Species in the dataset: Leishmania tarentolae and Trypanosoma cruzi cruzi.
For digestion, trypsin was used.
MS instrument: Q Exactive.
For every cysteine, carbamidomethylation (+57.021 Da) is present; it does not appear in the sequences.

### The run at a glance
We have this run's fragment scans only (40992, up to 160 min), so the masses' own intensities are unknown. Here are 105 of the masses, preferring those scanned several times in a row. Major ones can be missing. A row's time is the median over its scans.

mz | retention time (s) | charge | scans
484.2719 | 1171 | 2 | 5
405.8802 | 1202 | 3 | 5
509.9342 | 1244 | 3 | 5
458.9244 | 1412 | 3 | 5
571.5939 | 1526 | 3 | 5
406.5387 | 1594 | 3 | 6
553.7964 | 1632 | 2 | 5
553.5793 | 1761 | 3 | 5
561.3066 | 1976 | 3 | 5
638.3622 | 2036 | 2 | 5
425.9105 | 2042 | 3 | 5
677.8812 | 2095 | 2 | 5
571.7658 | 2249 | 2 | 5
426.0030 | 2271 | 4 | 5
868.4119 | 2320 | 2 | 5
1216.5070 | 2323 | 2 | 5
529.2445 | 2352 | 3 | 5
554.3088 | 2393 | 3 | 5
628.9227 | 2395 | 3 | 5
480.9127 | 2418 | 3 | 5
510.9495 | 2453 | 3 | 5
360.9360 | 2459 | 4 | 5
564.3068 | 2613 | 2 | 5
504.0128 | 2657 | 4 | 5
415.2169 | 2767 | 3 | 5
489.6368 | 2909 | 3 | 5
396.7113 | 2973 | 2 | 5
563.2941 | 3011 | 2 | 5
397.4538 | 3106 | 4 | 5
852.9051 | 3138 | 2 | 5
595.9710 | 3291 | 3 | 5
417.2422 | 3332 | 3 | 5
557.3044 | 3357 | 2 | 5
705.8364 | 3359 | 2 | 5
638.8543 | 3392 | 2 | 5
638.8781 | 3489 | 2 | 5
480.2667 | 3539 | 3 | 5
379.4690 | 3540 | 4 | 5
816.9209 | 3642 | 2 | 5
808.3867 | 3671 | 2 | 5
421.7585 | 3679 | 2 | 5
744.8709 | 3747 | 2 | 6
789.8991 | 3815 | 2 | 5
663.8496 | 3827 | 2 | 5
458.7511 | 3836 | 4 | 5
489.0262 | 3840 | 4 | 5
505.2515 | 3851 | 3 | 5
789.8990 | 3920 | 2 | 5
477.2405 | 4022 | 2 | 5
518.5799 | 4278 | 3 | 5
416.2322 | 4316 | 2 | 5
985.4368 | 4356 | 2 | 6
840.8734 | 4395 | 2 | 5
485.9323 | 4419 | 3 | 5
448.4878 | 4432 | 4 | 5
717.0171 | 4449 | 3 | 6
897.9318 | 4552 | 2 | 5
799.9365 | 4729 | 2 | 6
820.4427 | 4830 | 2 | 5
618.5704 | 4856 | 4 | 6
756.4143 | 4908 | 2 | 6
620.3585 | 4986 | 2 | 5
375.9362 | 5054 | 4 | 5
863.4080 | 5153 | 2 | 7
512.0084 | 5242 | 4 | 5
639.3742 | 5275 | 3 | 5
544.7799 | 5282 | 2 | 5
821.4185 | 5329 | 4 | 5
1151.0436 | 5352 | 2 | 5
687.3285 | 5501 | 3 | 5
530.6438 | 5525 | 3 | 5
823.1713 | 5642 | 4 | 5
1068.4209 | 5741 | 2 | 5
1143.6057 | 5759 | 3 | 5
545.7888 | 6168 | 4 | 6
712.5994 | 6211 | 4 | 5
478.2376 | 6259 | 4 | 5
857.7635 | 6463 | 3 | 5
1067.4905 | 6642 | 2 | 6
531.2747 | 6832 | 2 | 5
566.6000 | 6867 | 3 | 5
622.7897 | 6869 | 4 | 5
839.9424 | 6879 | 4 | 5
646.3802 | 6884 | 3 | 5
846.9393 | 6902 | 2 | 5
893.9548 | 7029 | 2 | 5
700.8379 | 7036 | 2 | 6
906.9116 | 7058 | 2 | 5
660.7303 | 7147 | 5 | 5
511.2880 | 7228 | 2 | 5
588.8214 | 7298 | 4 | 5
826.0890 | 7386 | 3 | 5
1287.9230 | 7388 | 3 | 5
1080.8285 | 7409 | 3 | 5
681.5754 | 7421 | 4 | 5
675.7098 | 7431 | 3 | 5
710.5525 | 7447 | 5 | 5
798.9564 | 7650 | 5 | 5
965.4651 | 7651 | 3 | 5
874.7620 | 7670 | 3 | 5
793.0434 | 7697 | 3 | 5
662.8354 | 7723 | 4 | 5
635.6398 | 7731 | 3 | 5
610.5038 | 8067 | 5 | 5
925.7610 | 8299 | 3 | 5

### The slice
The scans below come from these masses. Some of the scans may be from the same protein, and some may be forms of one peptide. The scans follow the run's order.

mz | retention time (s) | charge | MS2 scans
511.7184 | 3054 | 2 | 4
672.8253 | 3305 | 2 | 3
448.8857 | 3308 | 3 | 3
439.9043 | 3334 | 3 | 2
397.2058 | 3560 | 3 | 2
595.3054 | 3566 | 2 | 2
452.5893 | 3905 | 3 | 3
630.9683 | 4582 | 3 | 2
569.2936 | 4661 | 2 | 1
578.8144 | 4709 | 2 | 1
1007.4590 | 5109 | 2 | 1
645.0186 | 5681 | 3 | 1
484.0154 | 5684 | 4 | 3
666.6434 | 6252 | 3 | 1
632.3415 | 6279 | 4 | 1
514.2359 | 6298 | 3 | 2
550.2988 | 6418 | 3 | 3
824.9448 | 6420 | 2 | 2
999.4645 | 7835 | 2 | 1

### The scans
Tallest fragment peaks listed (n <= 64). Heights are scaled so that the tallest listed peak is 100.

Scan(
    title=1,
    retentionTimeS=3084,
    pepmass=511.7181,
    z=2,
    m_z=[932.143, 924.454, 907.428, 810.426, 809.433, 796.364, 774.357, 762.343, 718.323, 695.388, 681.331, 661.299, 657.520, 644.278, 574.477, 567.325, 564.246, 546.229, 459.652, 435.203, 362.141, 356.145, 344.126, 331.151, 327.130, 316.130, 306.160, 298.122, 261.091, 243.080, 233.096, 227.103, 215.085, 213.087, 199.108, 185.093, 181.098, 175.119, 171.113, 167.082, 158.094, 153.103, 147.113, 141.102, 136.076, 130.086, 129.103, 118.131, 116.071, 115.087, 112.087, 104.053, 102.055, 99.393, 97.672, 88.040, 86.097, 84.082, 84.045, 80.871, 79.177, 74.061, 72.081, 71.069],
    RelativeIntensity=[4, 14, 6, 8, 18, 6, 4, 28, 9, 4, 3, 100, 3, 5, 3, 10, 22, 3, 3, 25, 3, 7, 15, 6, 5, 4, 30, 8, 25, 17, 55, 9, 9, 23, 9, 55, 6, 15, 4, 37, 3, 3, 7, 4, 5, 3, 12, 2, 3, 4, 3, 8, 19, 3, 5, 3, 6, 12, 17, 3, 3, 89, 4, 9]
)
Likeliest peptide: EMTPEEMR (0.99)
Source protein: Ribosomal protein L11, putative (LtaPh_2722900, A0A640KJI4)
Fragment assignments:
74.061  imm(T)
84.045  imm(E-H2O)
102.055  a1
104.053  imm(M)
112.087  imm(R-NH3)
158.094  y1-NH3
171.113  int. TP-CO
175.119  y1
181.098  int. TP-H2O
199.108  int. TP
227.103  int. PE
233.096  a2
243.080  b2-H2O
261.091  b2
306.160  y2
331.151  y5++
344.126  b3-H2O
356.145  int. PEE
362.141  b3
435.203  y3
564.246  y4
644.278  y5-NH3
661.299  y5
762.343  y6

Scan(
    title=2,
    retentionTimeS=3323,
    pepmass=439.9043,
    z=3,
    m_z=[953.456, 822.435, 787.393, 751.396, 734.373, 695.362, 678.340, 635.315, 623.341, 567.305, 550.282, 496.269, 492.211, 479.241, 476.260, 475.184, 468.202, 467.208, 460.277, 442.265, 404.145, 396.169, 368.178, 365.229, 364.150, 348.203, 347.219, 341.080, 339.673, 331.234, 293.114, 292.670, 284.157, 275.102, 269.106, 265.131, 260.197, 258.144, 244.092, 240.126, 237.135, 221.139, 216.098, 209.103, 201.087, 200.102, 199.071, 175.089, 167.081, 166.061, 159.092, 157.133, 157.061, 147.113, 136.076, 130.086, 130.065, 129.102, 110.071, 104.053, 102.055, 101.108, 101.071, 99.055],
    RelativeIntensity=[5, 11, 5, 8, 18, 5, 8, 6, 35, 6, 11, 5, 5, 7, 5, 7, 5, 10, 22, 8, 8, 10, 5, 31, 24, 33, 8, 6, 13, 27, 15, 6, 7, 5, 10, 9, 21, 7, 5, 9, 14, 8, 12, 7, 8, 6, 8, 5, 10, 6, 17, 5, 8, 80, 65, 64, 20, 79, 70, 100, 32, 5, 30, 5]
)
Likeliest peptide: KVHMAQYEALK (0.99)
Source protein: Ribosomal protein L11, putative (LtaPh_2722900, A0A640KJI4)
Fragment assignments:
101.071  imm(Q)
101.108  a1
102.055  imm(E)
104.053  imm(M)
110.071  imm(H)
129.102  y1-H2O
130.086  y1-NH3
136.076  imm(Y)
147.113  y1
200.102  int. AQ
201.087  int. EA
237.135  int. VH
240.126  b4-NH3++
260.197  y2
269.106  int. HM
275.102  int. YE-H2O
284.157  b5++
293.114  int. YE
331.234  y3
339.673  b6-NH3++
347.219  b3-H2O
348.203  b3-NH3
364.150  int. YEA
365.229  b3
368.178  int. VHM
442.265  y4-H2O
460.277  y4
468.202  int. HMAQ
479.241  b4-NH3
492.211  int. AQYE
496.269  b4
550.282  b5-NH3
567.305  b5
623.341  y5
678.340  b6-NH3
695.362  b6
734.373  y6-NH3
751.396  y6
822.435  y7

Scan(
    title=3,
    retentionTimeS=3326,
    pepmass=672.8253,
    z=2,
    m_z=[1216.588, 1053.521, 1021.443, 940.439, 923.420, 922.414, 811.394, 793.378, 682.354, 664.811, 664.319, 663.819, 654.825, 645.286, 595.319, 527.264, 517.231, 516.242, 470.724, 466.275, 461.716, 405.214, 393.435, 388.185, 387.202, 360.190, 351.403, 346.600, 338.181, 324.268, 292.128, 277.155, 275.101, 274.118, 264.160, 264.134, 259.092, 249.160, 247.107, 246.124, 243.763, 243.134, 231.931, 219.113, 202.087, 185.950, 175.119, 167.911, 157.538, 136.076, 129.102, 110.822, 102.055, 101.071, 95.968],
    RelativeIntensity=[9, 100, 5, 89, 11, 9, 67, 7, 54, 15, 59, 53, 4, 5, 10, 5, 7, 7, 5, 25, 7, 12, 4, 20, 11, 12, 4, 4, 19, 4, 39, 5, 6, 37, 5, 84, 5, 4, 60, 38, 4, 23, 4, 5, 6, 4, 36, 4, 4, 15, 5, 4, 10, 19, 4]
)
Likeliest peptide: QYLEESEKYR (0.99)
Source protein: Ribosomal protein L11, putative (LtaPh_2722900, A0A640KJI4)
Fragment assignments:
101.071  a1
102.055  imm(E)
136.076  imm(Y)
175.119  y1
243.134  int. LE
249.160  int. YL-CO
259.092  int. EE
264.134  a2
274.118  b2-H2O
275.101  b2-NH3
277.155  int. YL
292.128  b2
338.181  y2
387.202  b3-H2O
388.185  b3-NH3
405.214  b3
461.716  y7-H2O++
466.275  y3
470.724  y7++
516.242  b4-H2O
517.231  b4-NH3
527.264  y8++
595.319  y4
645.286  b5-H2O
663.819  prec-H2O++
664.319  prec-NH3++
682.354  y5
793.378  y6-H2O
811.394  y6
922.414  y7-H2O
923.420  y7-NH3
940.439  y7
1053.521  y8
1216.588  y9

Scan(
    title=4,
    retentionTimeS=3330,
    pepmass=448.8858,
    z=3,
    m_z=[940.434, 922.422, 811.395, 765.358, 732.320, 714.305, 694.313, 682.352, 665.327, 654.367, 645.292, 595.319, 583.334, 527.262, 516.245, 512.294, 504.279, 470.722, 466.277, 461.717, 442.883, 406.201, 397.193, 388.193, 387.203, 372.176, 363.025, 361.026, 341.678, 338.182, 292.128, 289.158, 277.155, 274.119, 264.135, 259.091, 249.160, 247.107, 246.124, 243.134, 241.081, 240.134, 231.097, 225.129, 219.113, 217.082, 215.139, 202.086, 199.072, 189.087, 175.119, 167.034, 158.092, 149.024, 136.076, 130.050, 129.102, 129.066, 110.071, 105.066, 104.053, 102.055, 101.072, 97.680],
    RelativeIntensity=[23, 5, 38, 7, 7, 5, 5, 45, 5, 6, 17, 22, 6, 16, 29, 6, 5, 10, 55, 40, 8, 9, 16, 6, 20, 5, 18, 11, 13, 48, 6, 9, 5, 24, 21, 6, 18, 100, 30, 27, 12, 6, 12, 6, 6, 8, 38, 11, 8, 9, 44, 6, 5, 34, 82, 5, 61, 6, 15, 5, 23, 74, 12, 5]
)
The same neutral mass as scan 3, in a different charge state and at about the same time. Shared peaks include that scan's y2, y3, y4, y5, y6, y7, y7++ and y8++.
Likeliest peptide: QYLEESEKYR (0.99)
Source protein: Ribosomal protein L11, putative (LtaPh_2722900, A0A640KJI4)
Fragment assignments:
101.072  a1
102.055  imm(E)
136.076  imm(Y)
158.092  y1-NH3
175.119  y1
189.087  int. ES-CO
199.072  int. ES-H2O
215.139  int. LE-CO
217.082  int. ES
225.129  y3-NH3++
231.097  int. EE-CO
241.081  int. EE-H2O
243.134  int. LE
249.160  int. YL-CO
259.091  int. EE
264.135  a2
274.119  b2-H2O
277.155  int. YL
289.158  y4-H2O++
292.128  b2
338.182  y2
341.678  y5++
372.176  int. LEE
387.203  b3-H2O
397.193  y6-H2O++
406.201  y6++
442.883  prec-H2O+++
461.717  y7-H2O++
466.277  y3
470.722  y7++
516.245  b4-H2O
527.262  y8++
595.319  y4
645.292  b5-H2O
665.327  y5-NH3
682.352  y5
732.320  b6-H2O
811.395  y6
922.422  y7-H2O
940.434  y7

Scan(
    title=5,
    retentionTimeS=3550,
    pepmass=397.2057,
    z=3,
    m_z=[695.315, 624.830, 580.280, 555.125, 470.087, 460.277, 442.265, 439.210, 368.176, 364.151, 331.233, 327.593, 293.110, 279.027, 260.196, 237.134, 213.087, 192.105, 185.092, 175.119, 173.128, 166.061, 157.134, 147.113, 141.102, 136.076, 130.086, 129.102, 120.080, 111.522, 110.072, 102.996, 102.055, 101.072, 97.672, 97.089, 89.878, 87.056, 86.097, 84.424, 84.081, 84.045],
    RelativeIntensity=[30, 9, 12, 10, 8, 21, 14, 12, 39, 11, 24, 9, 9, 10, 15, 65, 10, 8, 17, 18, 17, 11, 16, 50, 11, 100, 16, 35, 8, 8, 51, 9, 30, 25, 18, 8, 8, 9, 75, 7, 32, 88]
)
Relative to scan 2, the neutral mass is about 128.10 Da lighter. Recurring here: that scan's y1, y2, y3 and y4. Shifted by that mass: that scan's b3 to 237.134 (b2 here), b4 to 368.176 (b3 here), b5 to 439.210 (b4 here).
Likeliest peptide: VHMAQYEALK (0.99)
Source protein: Ribosomal protein L11, putative (LtaPh_2722900, A0A640KJI4)
Fragment assignments:
84.045  imm(E-H2O)
84.081  imm(K-NH3)
86.097  imm(L/I)
101.072  imm(Q)
102.055  imm(E)
110.072  imm(H)
129.102  y1-H2O
130.086  y1-NH3
136.076  imm(Y)
147.113  y1
237.134  b2
260.196  y2
293.110  int. YE
331.233  y3
364.151  int. YEA
368.176  b3
439.210  b4
442.265  y4-H2O
460.277  y4

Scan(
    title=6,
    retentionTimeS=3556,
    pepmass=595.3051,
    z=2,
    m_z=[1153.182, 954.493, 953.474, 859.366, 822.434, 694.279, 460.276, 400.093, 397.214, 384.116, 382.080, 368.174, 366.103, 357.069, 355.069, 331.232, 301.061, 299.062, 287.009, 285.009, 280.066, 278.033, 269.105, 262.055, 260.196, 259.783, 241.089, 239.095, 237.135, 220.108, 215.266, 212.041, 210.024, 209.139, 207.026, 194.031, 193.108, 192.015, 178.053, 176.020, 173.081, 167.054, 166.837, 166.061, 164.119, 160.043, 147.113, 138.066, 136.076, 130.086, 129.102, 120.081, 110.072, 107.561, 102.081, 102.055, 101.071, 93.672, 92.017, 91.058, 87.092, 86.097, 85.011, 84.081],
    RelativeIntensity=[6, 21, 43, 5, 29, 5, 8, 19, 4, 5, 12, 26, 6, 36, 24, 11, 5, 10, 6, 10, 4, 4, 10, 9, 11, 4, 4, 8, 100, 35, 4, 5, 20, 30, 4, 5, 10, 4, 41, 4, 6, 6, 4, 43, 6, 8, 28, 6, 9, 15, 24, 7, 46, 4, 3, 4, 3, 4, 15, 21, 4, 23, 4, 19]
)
The same neutral mass as scan 5, at another charge and at about the same time. Shared peaks include scan 5's b2, b3, y1, y2, y3 and y4.
Likeliest peptide: VHMAQYEALK (0.98)
Source protein: Ribosomal protein L11, putative (LtaPh_2722900, A0A640KJI4)
Fragment assignments:
84.081  imm(K-NH3)
86.097  imm(L/I)
101.071  imm(Q)
102.055  imm(E)
110.072  imm(H)
129.102  y1-H2O
130.086  y1-NH3
136.076  imm(Y)
147.113  y1
209.139  a2
237.135  b2
260.196  y2
269.105  int. HM
331.232  y3
368.174  b3
460.276  y4
822.434  y7
953.474  y8

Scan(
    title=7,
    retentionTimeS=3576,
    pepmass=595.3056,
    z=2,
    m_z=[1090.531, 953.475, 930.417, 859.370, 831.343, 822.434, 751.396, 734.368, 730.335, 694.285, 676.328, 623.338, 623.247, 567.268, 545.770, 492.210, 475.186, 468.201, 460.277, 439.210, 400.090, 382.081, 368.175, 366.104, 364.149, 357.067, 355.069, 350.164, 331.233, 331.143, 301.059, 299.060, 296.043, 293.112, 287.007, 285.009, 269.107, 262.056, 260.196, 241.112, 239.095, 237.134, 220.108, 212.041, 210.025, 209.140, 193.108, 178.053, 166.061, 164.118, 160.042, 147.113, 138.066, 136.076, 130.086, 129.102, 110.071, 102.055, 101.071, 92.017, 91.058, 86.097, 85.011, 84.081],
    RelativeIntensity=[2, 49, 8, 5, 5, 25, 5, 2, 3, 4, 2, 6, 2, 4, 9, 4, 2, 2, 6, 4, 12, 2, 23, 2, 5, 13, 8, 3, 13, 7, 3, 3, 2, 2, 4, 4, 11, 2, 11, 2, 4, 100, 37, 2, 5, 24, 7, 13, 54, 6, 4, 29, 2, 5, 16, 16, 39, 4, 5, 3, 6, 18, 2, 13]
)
Same precursor as scan 6 and at about the same time. Shared peaks include scan 6's b2, b3, y1, y2, y3, y4, y7 and y8.
Likeliest peptide: VHMAQYEALK (0.99)
Source protein: Ribosomal protein L11, putative (LtaPh_2722900, A0A640KJI4)
Fragment assignments:
84.081  imm(K-NH3)
86.097  imm(L/I)
101.071  imm(Q)
102.055  imm(E)
110.071  imm(H)
129.102  y1-H2O
130.086  y1-NH3
136.076  imm(Y)
147.113  y1
209.140  a2
237.134  b2
241.112  int. HM-CO
260.196  y2
269.107  int. HM
293.112  int. YE
331.143  int. MAQ
331.233  y3
350.164  b3-H2O
364.149  int. YEA
368.175  b3
439.210  b4
460.277  y4
468.201  int. HMAQ
492.210  int. AQYE
545.770  y9++
567.268  b5
623.338  y5
730.335  b6
734.368  y6-NH3
751.396  y6
822.434  y7
859.370  b7
930.417  b8
953.475  y8
1090.531  y9

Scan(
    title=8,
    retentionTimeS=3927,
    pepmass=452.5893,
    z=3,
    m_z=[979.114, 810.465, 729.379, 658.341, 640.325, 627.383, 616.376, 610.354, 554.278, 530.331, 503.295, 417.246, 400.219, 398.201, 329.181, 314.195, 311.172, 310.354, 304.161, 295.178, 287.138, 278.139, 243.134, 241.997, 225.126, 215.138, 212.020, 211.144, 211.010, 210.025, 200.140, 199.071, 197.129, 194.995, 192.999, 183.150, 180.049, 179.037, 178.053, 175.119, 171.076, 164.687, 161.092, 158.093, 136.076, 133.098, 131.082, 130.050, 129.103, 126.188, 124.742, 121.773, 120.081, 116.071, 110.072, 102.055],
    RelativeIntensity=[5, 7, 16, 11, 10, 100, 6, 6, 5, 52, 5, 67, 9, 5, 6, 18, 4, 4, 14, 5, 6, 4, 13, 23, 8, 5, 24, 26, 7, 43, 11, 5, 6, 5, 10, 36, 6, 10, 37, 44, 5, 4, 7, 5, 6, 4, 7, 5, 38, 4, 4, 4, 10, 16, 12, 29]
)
Likeliest peptide: AKELESAPLIER (0.98)
Source protein: Ribosomal protein L11, putative (LtaPh_2722900, A0A640KJI4)
Fragment assignments:
102.055  imm(E)
158.093  y1-NH3
175.119  y1
183.150  int. PL-CO
200.140  b2
211.144  int. PL
215.138  int. EL-CO
243.134  int. EL
287.138  y2-NH3
304.161  y2
311.172  b3-H2O
314.195  y5++
329.181  b3
400.219  y3-NH3
417.246  y3
530.331  y4
554.278  b5-NH3
610.354  y5-NH3
627.383  y5
640.325  b6-H2O
658.341  b6
729.379  b7

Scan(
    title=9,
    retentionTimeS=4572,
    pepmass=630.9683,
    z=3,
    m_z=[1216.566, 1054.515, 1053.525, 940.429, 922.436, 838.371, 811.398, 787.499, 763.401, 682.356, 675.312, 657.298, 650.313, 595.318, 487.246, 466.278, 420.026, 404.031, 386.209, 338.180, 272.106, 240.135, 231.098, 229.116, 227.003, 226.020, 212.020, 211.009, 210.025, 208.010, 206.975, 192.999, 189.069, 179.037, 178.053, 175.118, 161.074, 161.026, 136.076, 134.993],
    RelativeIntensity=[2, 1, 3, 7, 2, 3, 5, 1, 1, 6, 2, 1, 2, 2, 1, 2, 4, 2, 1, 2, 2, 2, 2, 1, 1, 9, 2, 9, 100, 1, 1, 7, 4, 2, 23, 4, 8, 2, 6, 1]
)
Compared with scan 3, the neutral mass is about 546.25 Da heavier. Recurring here: scan 3's y2, y3, y4, y5, y6, y7, y8 and y9. Moved by the same mass: scan 3's b2 to 838.371 (b7 here).
Likeliest peptide: GMTEKQYLEESEKYR (0.99)
Source protein: Ribosomal protein L11, putative (LtaPh_2722900, A0A640KJI4)
Fragment assignments:
136.076  imm(Y)
161.074  a2
175.118  y1
189.069  b2
272.106  b3-H2O
338.180  y2
466.278  y3
487.246  int. TEKQ
595.318  y4
657.298  b6-H2O
675.312  b6
682.356  y5
811.398  y6
838.371  b7
922.436  y7-H2O
940.429  y7
1053.525  y8
1216.566  y9

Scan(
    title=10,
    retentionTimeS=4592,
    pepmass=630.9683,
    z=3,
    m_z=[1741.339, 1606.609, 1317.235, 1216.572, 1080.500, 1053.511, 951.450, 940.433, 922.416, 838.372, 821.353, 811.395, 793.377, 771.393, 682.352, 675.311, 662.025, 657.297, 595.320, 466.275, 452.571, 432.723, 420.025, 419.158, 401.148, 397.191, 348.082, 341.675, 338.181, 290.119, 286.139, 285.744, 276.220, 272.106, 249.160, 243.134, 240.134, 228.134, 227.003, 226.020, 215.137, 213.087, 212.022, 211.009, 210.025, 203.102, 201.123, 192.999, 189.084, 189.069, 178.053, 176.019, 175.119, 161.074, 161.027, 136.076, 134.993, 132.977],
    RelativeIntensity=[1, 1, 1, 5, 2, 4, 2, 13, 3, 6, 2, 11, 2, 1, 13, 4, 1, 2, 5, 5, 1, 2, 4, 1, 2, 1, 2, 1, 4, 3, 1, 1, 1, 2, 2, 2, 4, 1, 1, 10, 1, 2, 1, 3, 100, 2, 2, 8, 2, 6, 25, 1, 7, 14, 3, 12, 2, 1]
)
The same precursor as scan 9 and at about the same time. Recurring here: that scan's y2, y3, y4, y5, y6, y7, y8 and y9.
Likeliest peptide: GMTEKQYLEESEKYR (0.99)
Source protein: Ribosomal protein L11, putative (LtaPh_2722900, A0A640KJI4)
Fragment assignments:
136.076  imm(Y)
161.074  a2
175.119  y1
189.069  b2
215.137  int. LE-CO
243.134  int. LE
272.106  b3-H2O
290.119  b3
338.181  y2
341.675  y5++
397.191  y6-H2O++
401.148  b4-H2O
419.158  b4
466.275  y3
595.320  y4
657.297  b6-H2O
675.311  b6
682.352  y5
793.377  y6-H2O
811.395  y6
821.353  b7-NH3
838.372  b7
922.416  y7-H2O
940.433  y7
951.450  b8
1053.511  y8
1080.500  b9
1216.572  y9

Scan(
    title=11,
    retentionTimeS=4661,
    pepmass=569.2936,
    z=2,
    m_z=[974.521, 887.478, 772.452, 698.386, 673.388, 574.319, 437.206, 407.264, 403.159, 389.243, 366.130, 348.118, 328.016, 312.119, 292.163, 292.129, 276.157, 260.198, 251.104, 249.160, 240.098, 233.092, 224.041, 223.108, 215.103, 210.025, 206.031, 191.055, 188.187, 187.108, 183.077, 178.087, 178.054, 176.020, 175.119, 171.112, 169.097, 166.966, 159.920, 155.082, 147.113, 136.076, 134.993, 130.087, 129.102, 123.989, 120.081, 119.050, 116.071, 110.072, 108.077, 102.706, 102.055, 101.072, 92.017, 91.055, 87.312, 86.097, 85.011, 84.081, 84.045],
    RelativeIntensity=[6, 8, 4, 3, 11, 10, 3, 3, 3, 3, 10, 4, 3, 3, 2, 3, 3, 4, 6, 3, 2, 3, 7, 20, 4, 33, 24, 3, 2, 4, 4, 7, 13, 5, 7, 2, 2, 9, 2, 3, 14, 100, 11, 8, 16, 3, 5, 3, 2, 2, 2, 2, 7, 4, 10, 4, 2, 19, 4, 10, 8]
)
Likeliest peptide: YSDVVANLEK (0.99)
Source protein: 60S ribosomal protein L13a, putative (LtaPh_1502100, A0A640KCA4)
Fragment assignments:
84.045  imm(E-H2O)
84.081  imm(K-NH3)
86.097  imm(L/I)
102.055  imm(E)
129.102  y1-H2O
130.087  y1-NH3
136.076  imm(Y)
147.113  y1
171.112  int. VA
187.108  int. DV-CO
215.103  int. DV
223.108  a2
233.092  b2-H2O
251.104  b2
276.157  y2
348.118  b3-H2O
366.130  b3
389.243  y3
574.319  y5
673.388  y6
772.452  y7
887.478  y8
974.521  y9

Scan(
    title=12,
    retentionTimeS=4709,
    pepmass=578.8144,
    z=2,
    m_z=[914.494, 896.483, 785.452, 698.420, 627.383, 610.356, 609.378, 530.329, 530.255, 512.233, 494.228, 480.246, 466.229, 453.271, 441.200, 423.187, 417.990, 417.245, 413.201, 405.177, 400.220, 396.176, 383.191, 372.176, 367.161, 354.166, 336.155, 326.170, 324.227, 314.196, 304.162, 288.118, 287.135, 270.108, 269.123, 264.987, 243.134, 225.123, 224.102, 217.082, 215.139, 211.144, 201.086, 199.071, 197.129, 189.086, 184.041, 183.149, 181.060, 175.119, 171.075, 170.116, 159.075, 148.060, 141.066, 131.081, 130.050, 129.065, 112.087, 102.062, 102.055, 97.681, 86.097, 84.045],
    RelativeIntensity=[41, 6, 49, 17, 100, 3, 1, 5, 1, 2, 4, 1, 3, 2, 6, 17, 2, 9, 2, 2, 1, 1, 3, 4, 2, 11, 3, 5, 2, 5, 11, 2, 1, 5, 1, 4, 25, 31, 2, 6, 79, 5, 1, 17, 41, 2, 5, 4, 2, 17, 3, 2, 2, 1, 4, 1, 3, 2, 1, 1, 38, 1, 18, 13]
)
Relative to scan 8, the neutral mass is about 199.13 Da lighter. Recurring here: that scan's y1, y2, y3, y4, y5 and y5++.
Likeliest peptide: ELESAPLIER (0.99)
Source protein: Ribosomal protein L11, putative (LtaPh_2722900, A0A640KJI4)
Fragment assignments:
84.045  imm(E-H2O)
86.097  imm(L/I)
102.055  a1
112.087  imm(R-NH3)
131.081  int. SA-CO
141.066  int. SA-H2O
159.075  int. SA
175.119  y1
183.149  int. PL-CO
189.086  int. ES-CO
199.071  int. ES-H2O
211.144  int. PL
215.139  a2
217.082  int. ES
225.123  b2-H2O
243.134  b2
270.108  int. ESA-H2O
287.135  y2-NH3
288.118  int. ESA
304.162  y2
314.196  y5++
324.227  int. PLI
354.166  b3-H2O
372.176  b3
400.220  y3-NH3
417.245  y3
441.200  b4-H2O
453.271  int. PLIE
512.233  b5-H2O
530.329  y4
609.378  y5-H2O
610.356  y5-NH3
627.383  y5
698.420  y6
785.452  y7
896.483  y8-H2O
914.494  y8

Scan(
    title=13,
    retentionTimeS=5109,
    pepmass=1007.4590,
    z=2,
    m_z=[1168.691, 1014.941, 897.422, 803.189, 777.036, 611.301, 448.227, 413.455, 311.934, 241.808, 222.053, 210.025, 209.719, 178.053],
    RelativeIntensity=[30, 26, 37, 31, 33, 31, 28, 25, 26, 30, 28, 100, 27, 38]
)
Likeliest peptide: QLNM[+15.9949]TDAQAQSQAYWSR (0.60)
Source protein: Ribosomal protein L11, putative (LtaPh_2722900, A0A640KJI4), if the peptide is right
Fragment assignments:
448.227  y3
611.301  y4
897.422  y7

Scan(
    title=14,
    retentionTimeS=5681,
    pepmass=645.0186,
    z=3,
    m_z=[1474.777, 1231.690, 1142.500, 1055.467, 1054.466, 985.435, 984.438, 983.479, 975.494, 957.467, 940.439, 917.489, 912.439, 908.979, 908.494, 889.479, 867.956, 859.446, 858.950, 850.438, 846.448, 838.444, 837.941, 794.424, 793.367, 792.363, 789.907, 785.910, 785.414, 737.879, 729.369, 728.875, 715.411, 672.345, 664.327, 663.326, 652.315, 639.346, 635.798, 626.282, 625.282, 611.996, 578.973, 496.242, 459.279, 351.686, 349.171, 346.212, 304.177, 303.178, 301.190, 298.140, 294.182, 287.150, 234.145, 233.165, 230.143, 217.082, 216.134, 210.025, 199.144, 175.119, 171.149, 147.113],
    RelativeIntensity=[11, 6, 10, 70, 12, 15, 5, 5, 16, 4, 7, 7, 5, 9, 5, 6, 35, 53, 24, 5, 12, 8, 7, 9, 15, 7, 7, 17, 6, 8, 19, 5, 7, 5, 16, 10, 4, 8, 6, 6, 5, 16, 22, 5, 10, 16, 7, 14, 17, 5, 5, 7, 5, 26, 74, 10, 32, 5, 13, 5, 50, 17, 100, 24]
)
Likeliest peptide: VVFLNYRLPEQDRQR (0.99)
Source protein: Ribosomal protein L11, putative (LtaPh_2722900, A0A640KJI4)
Fragment assignments:
171.149  a2
175.119  y1
199.144  b2
230.143  y3++
303.178  y2
346.212  b3
351.686  y5++
459.279  y3
578.973  y13+++
611.996  y14+++
639.346  prec-NH3+++
672.345  y10-NH3++
729.369  b12-NH3++
785.414  y12-H2O++
785.910  y12-NH3++
794.424  y12++
858.950  y13-H2O++
859.446  y13-NH3++
867.956  y13++
908.979  y14-NH3++
917.489  y14++
1231.690  b10
1474.777  b12
Further peaks fit a co-eluting peptide: FRPFDEFDSK, charge 2, m/z 644.30; its peaks: y1 147.113, y2 234.145, b2 304.177, y3 349.171, y4 496.242, y5 625.282, b5 663.326, b6 792.363, b8 1054.466

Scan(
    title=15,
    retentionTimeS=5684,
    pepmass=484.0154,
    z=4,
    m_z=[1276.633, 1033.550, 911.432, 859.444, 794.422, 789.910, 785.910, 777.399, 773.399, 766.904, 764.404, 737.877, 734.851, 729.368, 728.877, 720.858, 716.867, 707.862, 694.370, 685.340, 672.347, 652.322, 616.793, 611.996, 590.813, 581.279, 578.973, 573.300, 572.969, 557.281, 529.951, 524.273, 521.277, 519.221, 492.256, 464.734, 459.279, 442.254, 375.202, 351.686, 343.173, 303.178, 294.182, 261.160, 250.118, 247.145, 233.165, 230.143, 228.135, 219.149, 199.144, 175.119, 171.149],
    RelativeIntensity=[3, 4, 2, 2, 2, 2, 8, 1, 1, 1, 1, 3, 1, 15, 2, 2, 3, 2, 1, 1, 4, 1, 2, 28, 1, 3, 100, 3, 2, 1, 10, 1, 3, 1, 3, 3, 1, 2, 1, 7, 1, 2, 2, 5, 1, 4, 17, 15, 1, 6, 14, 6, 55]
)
Same neutral mass as scan 14, in a different charge state and at about the same time. Recurring here: that scan's y1, y2, y3, y3++, y5++, y12++, y13+++ and y14+++.
Likeliest peptide: VVFLNYRLPEQDRQR (0.99)
Source protein: Ribosomal protein L11, putative (LtaPh_2722900, A0A640KJI4)
Fragment assignments:
171.149  a2
175.119  y1
199.144  b2
219.149  int. VF-CO
228.135  int. LN
230.143  y3++
233.165  int. FL-CO
247.145  int. VF
261.160  int. FL
303.178  y2
343.173  y5-NH3++
351.686  y5++
375.202  int. FLN
442.254  y3-NH3
459.279  y3
464.734  y7++
492.256  y11+++
521.277  y8++
529.951  y12+++
557.281  y4-NH3
578.973  y13+++
590.813  y9-NH3++
611.996  y14+++
672.347  y10-NH3++
685.340  y5-NH3
728.877  b12-H2O++
785.910  y12-NH3++
794.422  y12++
859.444  y13-NH3++
911.432  y7-NH3

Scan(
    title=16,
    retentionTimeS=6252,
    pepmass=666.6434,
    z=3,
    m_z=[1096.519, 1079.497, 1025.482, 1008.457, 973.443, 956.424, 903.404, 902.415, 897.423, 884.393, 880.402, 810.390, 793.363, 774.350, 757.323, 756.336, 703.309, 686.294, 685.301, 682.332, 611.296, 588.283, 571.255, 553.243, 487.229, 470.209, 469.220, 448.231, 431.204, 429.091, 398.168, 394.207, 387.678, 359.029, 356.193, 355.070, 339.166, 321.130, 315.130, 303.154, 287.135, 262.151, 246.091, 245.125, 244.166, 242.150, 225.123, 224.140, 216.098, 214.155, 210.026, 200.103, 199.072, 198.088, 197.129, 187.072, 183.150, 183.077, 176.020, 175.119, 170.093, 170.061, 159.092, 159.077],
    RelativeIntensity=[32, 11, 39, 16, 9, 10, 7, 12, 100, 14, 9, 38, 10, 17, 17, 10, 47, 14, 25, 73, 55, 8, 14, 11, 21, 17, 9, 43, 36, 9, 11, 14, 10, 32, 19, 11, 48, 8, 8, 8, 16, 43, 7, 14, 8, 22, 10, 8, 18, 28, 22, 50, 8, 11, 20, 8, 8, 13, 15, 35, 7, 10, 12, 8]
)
Likeliest peptide: QLNMTDAQAQSQAYWSR (0.99)
Source protein: Ribosomal protein L11, putative (LtaPh_2722900, A0A640KJI4)
Fragment assignments:
159.077  int. DA-CO
159.092  imm(W)
175.119  y1
187.072  int. DA
198.088  int. QS-H2O
200.103  int. AQ
214.155  a2
216.098  int. QS
224.140  b2-H2O
225.123  b2-NH3
242.150  b2
245.125  y2-NH3
246.091  int. NM
262.151  y2
287.135  int. AQS
315.130  int. DAQ
339.166  b3-NH3
356.193  b3
431.204  y3-NH3
448.231  y3
469.220  b4-H2O
470.209  b4-NH3
571.255  b5-NH3
588.283  b5
611.296  y4
682.332  y5
685.301  b6-H2O
703.309  b6
757.323  b7-NH3
774.350  b7
793.363  y6-NH3
810.390  y6
880.402  y7-NH3
884.393  b8-H2O
897.423  y7
956.424  b9-NH3
973.443  b9
1008.457  y8-NH3
1025.482  y8
1079.497  y9-NH3
1096.519  y9

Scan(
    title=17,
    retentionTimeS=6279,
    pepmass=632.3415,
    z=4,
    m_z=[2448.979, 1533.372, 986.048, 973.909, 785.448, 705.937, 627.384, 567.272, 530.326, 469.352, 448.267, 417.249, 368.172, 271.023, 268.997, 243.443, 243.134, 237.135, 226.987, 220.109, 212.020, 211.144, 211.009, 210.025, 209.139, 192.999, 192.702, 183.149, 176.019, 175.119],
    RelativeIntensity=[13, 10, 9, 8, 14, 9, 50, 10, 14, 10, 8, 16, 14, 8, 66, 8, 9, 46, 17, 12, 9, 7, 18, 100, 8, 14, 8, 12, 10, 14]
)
Relative to scan 8, the neutral mass is about 1170.59 Da heavier. Shared peaks include that scan's y1, y3, y4 and y5.
Likeliest peptide: VHMAQYEALKAKELESAPLIER (0.90)
Source protein: Ribosomal protein L11, putative (LtaPh_2722900, A0A640KJI4)
Fragment assignments:
175.119  y1
209.139  a2
220.109  b4++
237.135  b2
368.172  b3
417.249  y3
530.326  y4
567.272  b5
627.384  y5
785.448  y7

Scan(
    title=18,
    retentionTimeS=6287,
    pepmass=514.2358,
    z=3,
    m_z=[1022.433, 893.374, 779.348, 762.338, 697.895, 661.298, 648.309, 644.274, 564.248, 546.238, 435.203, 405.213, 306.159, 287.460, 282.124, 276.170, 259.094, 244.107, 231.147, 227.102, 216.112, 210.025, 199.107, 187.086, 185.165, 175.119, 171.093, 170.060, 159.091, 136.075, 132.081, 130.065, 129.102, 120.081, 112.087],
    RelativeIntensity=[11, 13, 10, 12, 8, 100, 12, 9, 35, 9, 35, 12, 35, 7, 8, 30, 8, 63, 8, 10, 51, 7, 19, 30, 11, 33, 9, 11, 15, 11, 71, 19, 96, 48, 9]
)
Compared with scan 1, this peptide measures about 518.26 Da heavier. The peaks in common include that scan's y1, y2, y3, y4, y5 and y6. Shifted by that mass: that scan's b2 to 779.348 (b6 here).
Likeliest peptide: GWFKEMTPEEMR (0.99)
Source protein: Ribosomal protein L11, putative (LtaPh_2722900, A0A640KJI4)
Fragment assignments:
112.087  imm(R-NH3)
120.081  imm(F)
159.091  imm(W)
175.119  y1
199.107  int. TP
216.112  a2
227.102  int. PE
244.107  b2
259.094  int. EE
276.170  int. FK
306.159  y2
405.213  int. FKE
435.203  y3
546.238  y4-H2O
564.248  y4
644.274  y5-NH3
648.309  b5
661.298  y5
762.338  y6
779.348  b6
893.374  y7
1022.433  y8

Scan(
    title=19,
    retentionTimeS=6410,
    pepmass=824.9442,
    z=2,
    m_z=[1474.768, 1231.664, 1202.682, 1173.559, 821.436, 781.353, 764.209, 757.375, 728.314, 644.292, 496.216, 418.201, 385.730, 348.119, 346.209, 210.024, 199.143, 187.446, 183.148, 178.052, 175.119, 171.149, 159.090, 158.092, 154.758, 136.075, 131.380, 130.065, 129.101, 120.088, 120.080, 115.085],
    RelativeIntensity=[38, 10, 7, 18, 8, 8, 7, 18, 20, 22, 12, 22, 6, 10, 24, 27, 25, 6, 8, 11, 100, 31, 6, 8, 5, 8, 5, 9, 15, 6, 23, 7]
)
Compared with scan 14, the neutral mass is about 284.16 Da lighter. Shared peaks include scan 14's b2, b3, b10, b12 and y1.
Likeliest peptide: VVFLNYRLPEQDR (0.99)
Source protein: Ribosomal protein L11, putative (LtaPh_2722900, A0A640KJI4)
Fragment assignments:
120.080  imm(F)
136.075  imm(Y)
158.092  y1-NH3
171.149  a2
175.119  y1
199.143  b2
346.209  b3
418.201  y3
644.292  y5
757.375  y6
1173.559  y9-NH3
1231.664  b10
1474.768  b12

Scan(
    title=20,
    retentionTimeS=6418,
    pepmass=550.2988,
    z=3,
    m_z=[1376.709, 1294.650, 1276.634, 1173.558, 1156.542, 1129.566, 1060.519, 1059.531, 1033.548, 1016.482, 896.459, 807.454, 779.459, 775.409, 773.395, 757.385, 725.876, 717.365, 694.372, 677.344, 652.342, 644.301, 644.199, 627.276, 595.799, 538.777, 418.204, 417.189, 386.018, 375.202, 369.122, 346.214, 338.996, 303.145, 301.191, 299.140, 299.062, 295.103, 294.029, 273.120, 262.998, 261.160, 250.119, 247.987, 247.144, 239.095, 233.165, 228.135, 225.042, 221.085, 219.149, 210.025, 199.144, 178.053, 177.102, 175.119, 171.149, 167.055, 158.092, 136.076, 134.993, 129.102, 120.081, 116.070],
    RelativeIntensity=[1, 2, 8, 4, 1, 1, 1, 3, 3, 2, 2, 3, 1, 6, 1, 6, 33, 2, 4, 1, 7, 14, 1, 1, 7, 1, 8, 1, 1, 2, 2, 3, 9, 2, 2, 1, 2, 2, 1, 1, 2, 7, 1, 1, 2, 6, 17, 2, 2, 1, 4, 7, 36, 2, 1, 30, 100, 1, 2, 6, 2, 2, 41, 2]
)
The same neutral mass as scan 19, in a different charge state and at about the same time. Recurring here: scan 19's b2, b3, y1, y3, y5 and y6.
Likeliest peptide: VVFLNYRLPEQDR (0.99)
Source protein: Ribosomal protein L11, putative (LtaPh_2722900, A0A640KJI4)
Fragment assignments:
120.081  imm(F)
136.076  imm(Y)
158.092  y1-NH3
171.149  a2
175.119  y1
199.144  b2
219.149  int. VF-CO
228.135  int. LN
233.165  int. FL-CO
247.144  int. VF
261.160  int. FL
273.120  y2-NH3
346.214  b3
375.202  int. FLN
418.204  y3
538.777  y8++
595.799  y9++
627.276  y5-NH3
644.301  y5
652.342  y10++
717.365  y11-NH3++
725.876  y11++
757.385  y6
775.409  y12++
896.459  y7-NH3
1059.531  y8-NH3
1173.558  y9-NH3

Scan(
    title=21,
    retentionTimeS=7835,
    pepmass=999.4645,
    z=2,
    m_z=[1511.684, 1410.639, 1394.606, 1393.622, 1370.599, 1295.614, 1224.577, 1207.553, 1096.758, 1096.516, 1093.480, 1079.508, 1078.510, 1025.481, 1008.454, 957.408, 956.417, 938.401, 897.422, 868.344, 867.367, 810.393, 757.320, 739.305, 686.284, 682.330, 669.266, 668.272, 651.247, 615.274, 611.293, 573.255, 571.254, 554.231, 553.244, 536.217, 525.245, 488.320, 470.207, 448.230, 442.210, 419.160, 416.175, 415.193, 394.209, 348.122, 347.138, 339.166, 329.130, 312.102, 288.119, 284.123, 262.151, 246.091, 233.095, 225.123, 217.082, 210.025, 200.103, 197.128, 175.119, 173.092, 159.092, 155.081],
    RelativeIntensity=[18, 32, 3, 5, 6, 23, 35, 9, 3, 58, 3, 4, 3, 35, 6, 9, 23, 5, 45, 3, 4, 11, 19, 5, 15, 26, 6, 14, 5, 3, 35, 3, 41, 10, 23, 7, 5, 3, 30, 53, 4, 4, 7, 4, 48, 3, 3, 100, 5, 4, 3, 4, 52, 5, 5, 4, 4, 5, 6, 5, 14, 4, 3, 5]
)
The same neutral mass as scan 16, at another charge, but 26 min later. The peaks in common include that scan's y2, y3, y4, y5, y6, y7, y8 and y9.
Likeliest peptide: QLNMTDAQAQSQAYWSR (0.99)
Source protein: Ribosomal protein L11, putative (LtaPh_2722900, A0A640KJI4)
Fragment assignments:
159.092  imm(W)
175.119  y1
200.103  int. AQ
217.082  int. TD
225.123  b2-NH3
233.095  int. MT
246.091  int. NM
262.151  y2
288.119  int. TDA
329.130  int. NMT-H2O
339.166  b3-NH3
347.138  int. NMT
348.122  int. MTD
415.193  int. QAQS
416.175  int. TDAQ
419.160  int. MTDA
448.230  y3
470.207  b4-NH3
571.254  b5-NH3
611.293  y4
682.330  y5
686.284  b6-NH3
757.320  b7-NH3
810.393  y6
897.422  y7
956.417  b9-NH3
1008.454  y8-NH3
1025.481  y8
1078.510  y9-H2O
1096.516  y9
1207.553  y10-NH3
1224.577  y10
1295.614  y11
1370.599  b13-NH3
1393.622  y12-NH3
1410.639  y12
1511.684  y13

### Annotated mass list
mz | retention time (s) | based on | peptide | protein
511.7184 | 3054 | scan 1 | EMTPEEMR | Ribosomal protein L11, putative (A0A640KJI4)
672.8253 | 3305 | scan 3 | QYLEESEKYR | Ribosomal protein L11, putative (A0A640KJI4)
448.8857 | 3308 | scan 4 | QYLEESEKYR | Ribosomal protein L11, putative (A0A640KJI4)
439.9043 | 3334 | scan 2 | KVHMAQYEALK | Ribosomal protein L11, putative (A0A640KJI4)
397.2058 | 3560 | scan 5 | VHMAQYEALK | Ribosomal protein L11, putative (A0A640KJI4)
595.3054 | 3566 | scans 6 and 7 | VHMAQYEALK | Ribosomal protein L11, putative (A0A640KJI4)
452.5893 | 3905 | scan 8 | AKELESAPLIER | Ribosomal protein L11, putative (A0A640KJI4)
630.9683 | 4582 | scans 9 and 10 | GMTEKQYLEESEKYR | Ribosomal protein L11, putative (A0A640KJI4)
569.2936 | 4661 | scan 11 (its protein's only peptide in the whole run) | YSDVVANLEK | 60S ribosomal protein L13a, putative (A0A640KCA4) (rests on one peptide)
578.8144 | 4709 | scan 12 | ELESAPLIER | Ribosomal protein L11, putative (A0A640KJI4)
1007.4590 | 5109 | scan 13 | QLNM[+15.9949]TDAQAQSQAYWSR (uncertain) | Ribosomal protein L11, putative (A0A640KJI4), if the peptide is right
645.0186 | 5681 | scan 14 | VVFLNYRLPEQDRQR | Ribosomal protein L11, putative (A0A640KJI4)
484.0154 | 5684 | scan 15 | VVFLNYRLPEQDRQR | Ribosomal protein L11, putative (A0A640KJI4)
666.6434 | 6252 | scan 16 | QLNMTDAQAQSQAYWSR | Ribosomal protein L11, putative (A0A640KJI4)
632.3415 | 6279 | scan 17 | VHMAQYEALKAKELESAPLIER | Ribosomal protein L11, putative (A0A640KJI4)
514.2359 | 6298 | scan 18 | GWFKEMTPEEMR | Ribosomal protein L11, putative (A0A640KJI4)
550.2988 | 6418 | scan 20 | VVFLNYRLPEQDR | Ribosomal protein L11, putative (A0A640KJI4)
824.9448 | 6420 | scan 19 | VVFLNYRLPEQDR | Ribosomal protein L11, putative (A0A640KJI4)
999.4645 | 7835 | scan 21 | QLNMTDAQAQSQAYWSR | Ribosomal protein L11, putative (A0A640KJI4)

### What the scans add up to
- Scans 1, 2, 3, 4, 5, 6, 7, 8, 9, 10, 12, 14, 15, 16, 17, 18, 19, 20 and 21: 12 peptides of Ribosomal protein L11, putative (LtaPh_2722900, A0A640KJI4). These scans cover residues 204-241 and 296-339 of its 345 residues. Scan 13 may belong here too.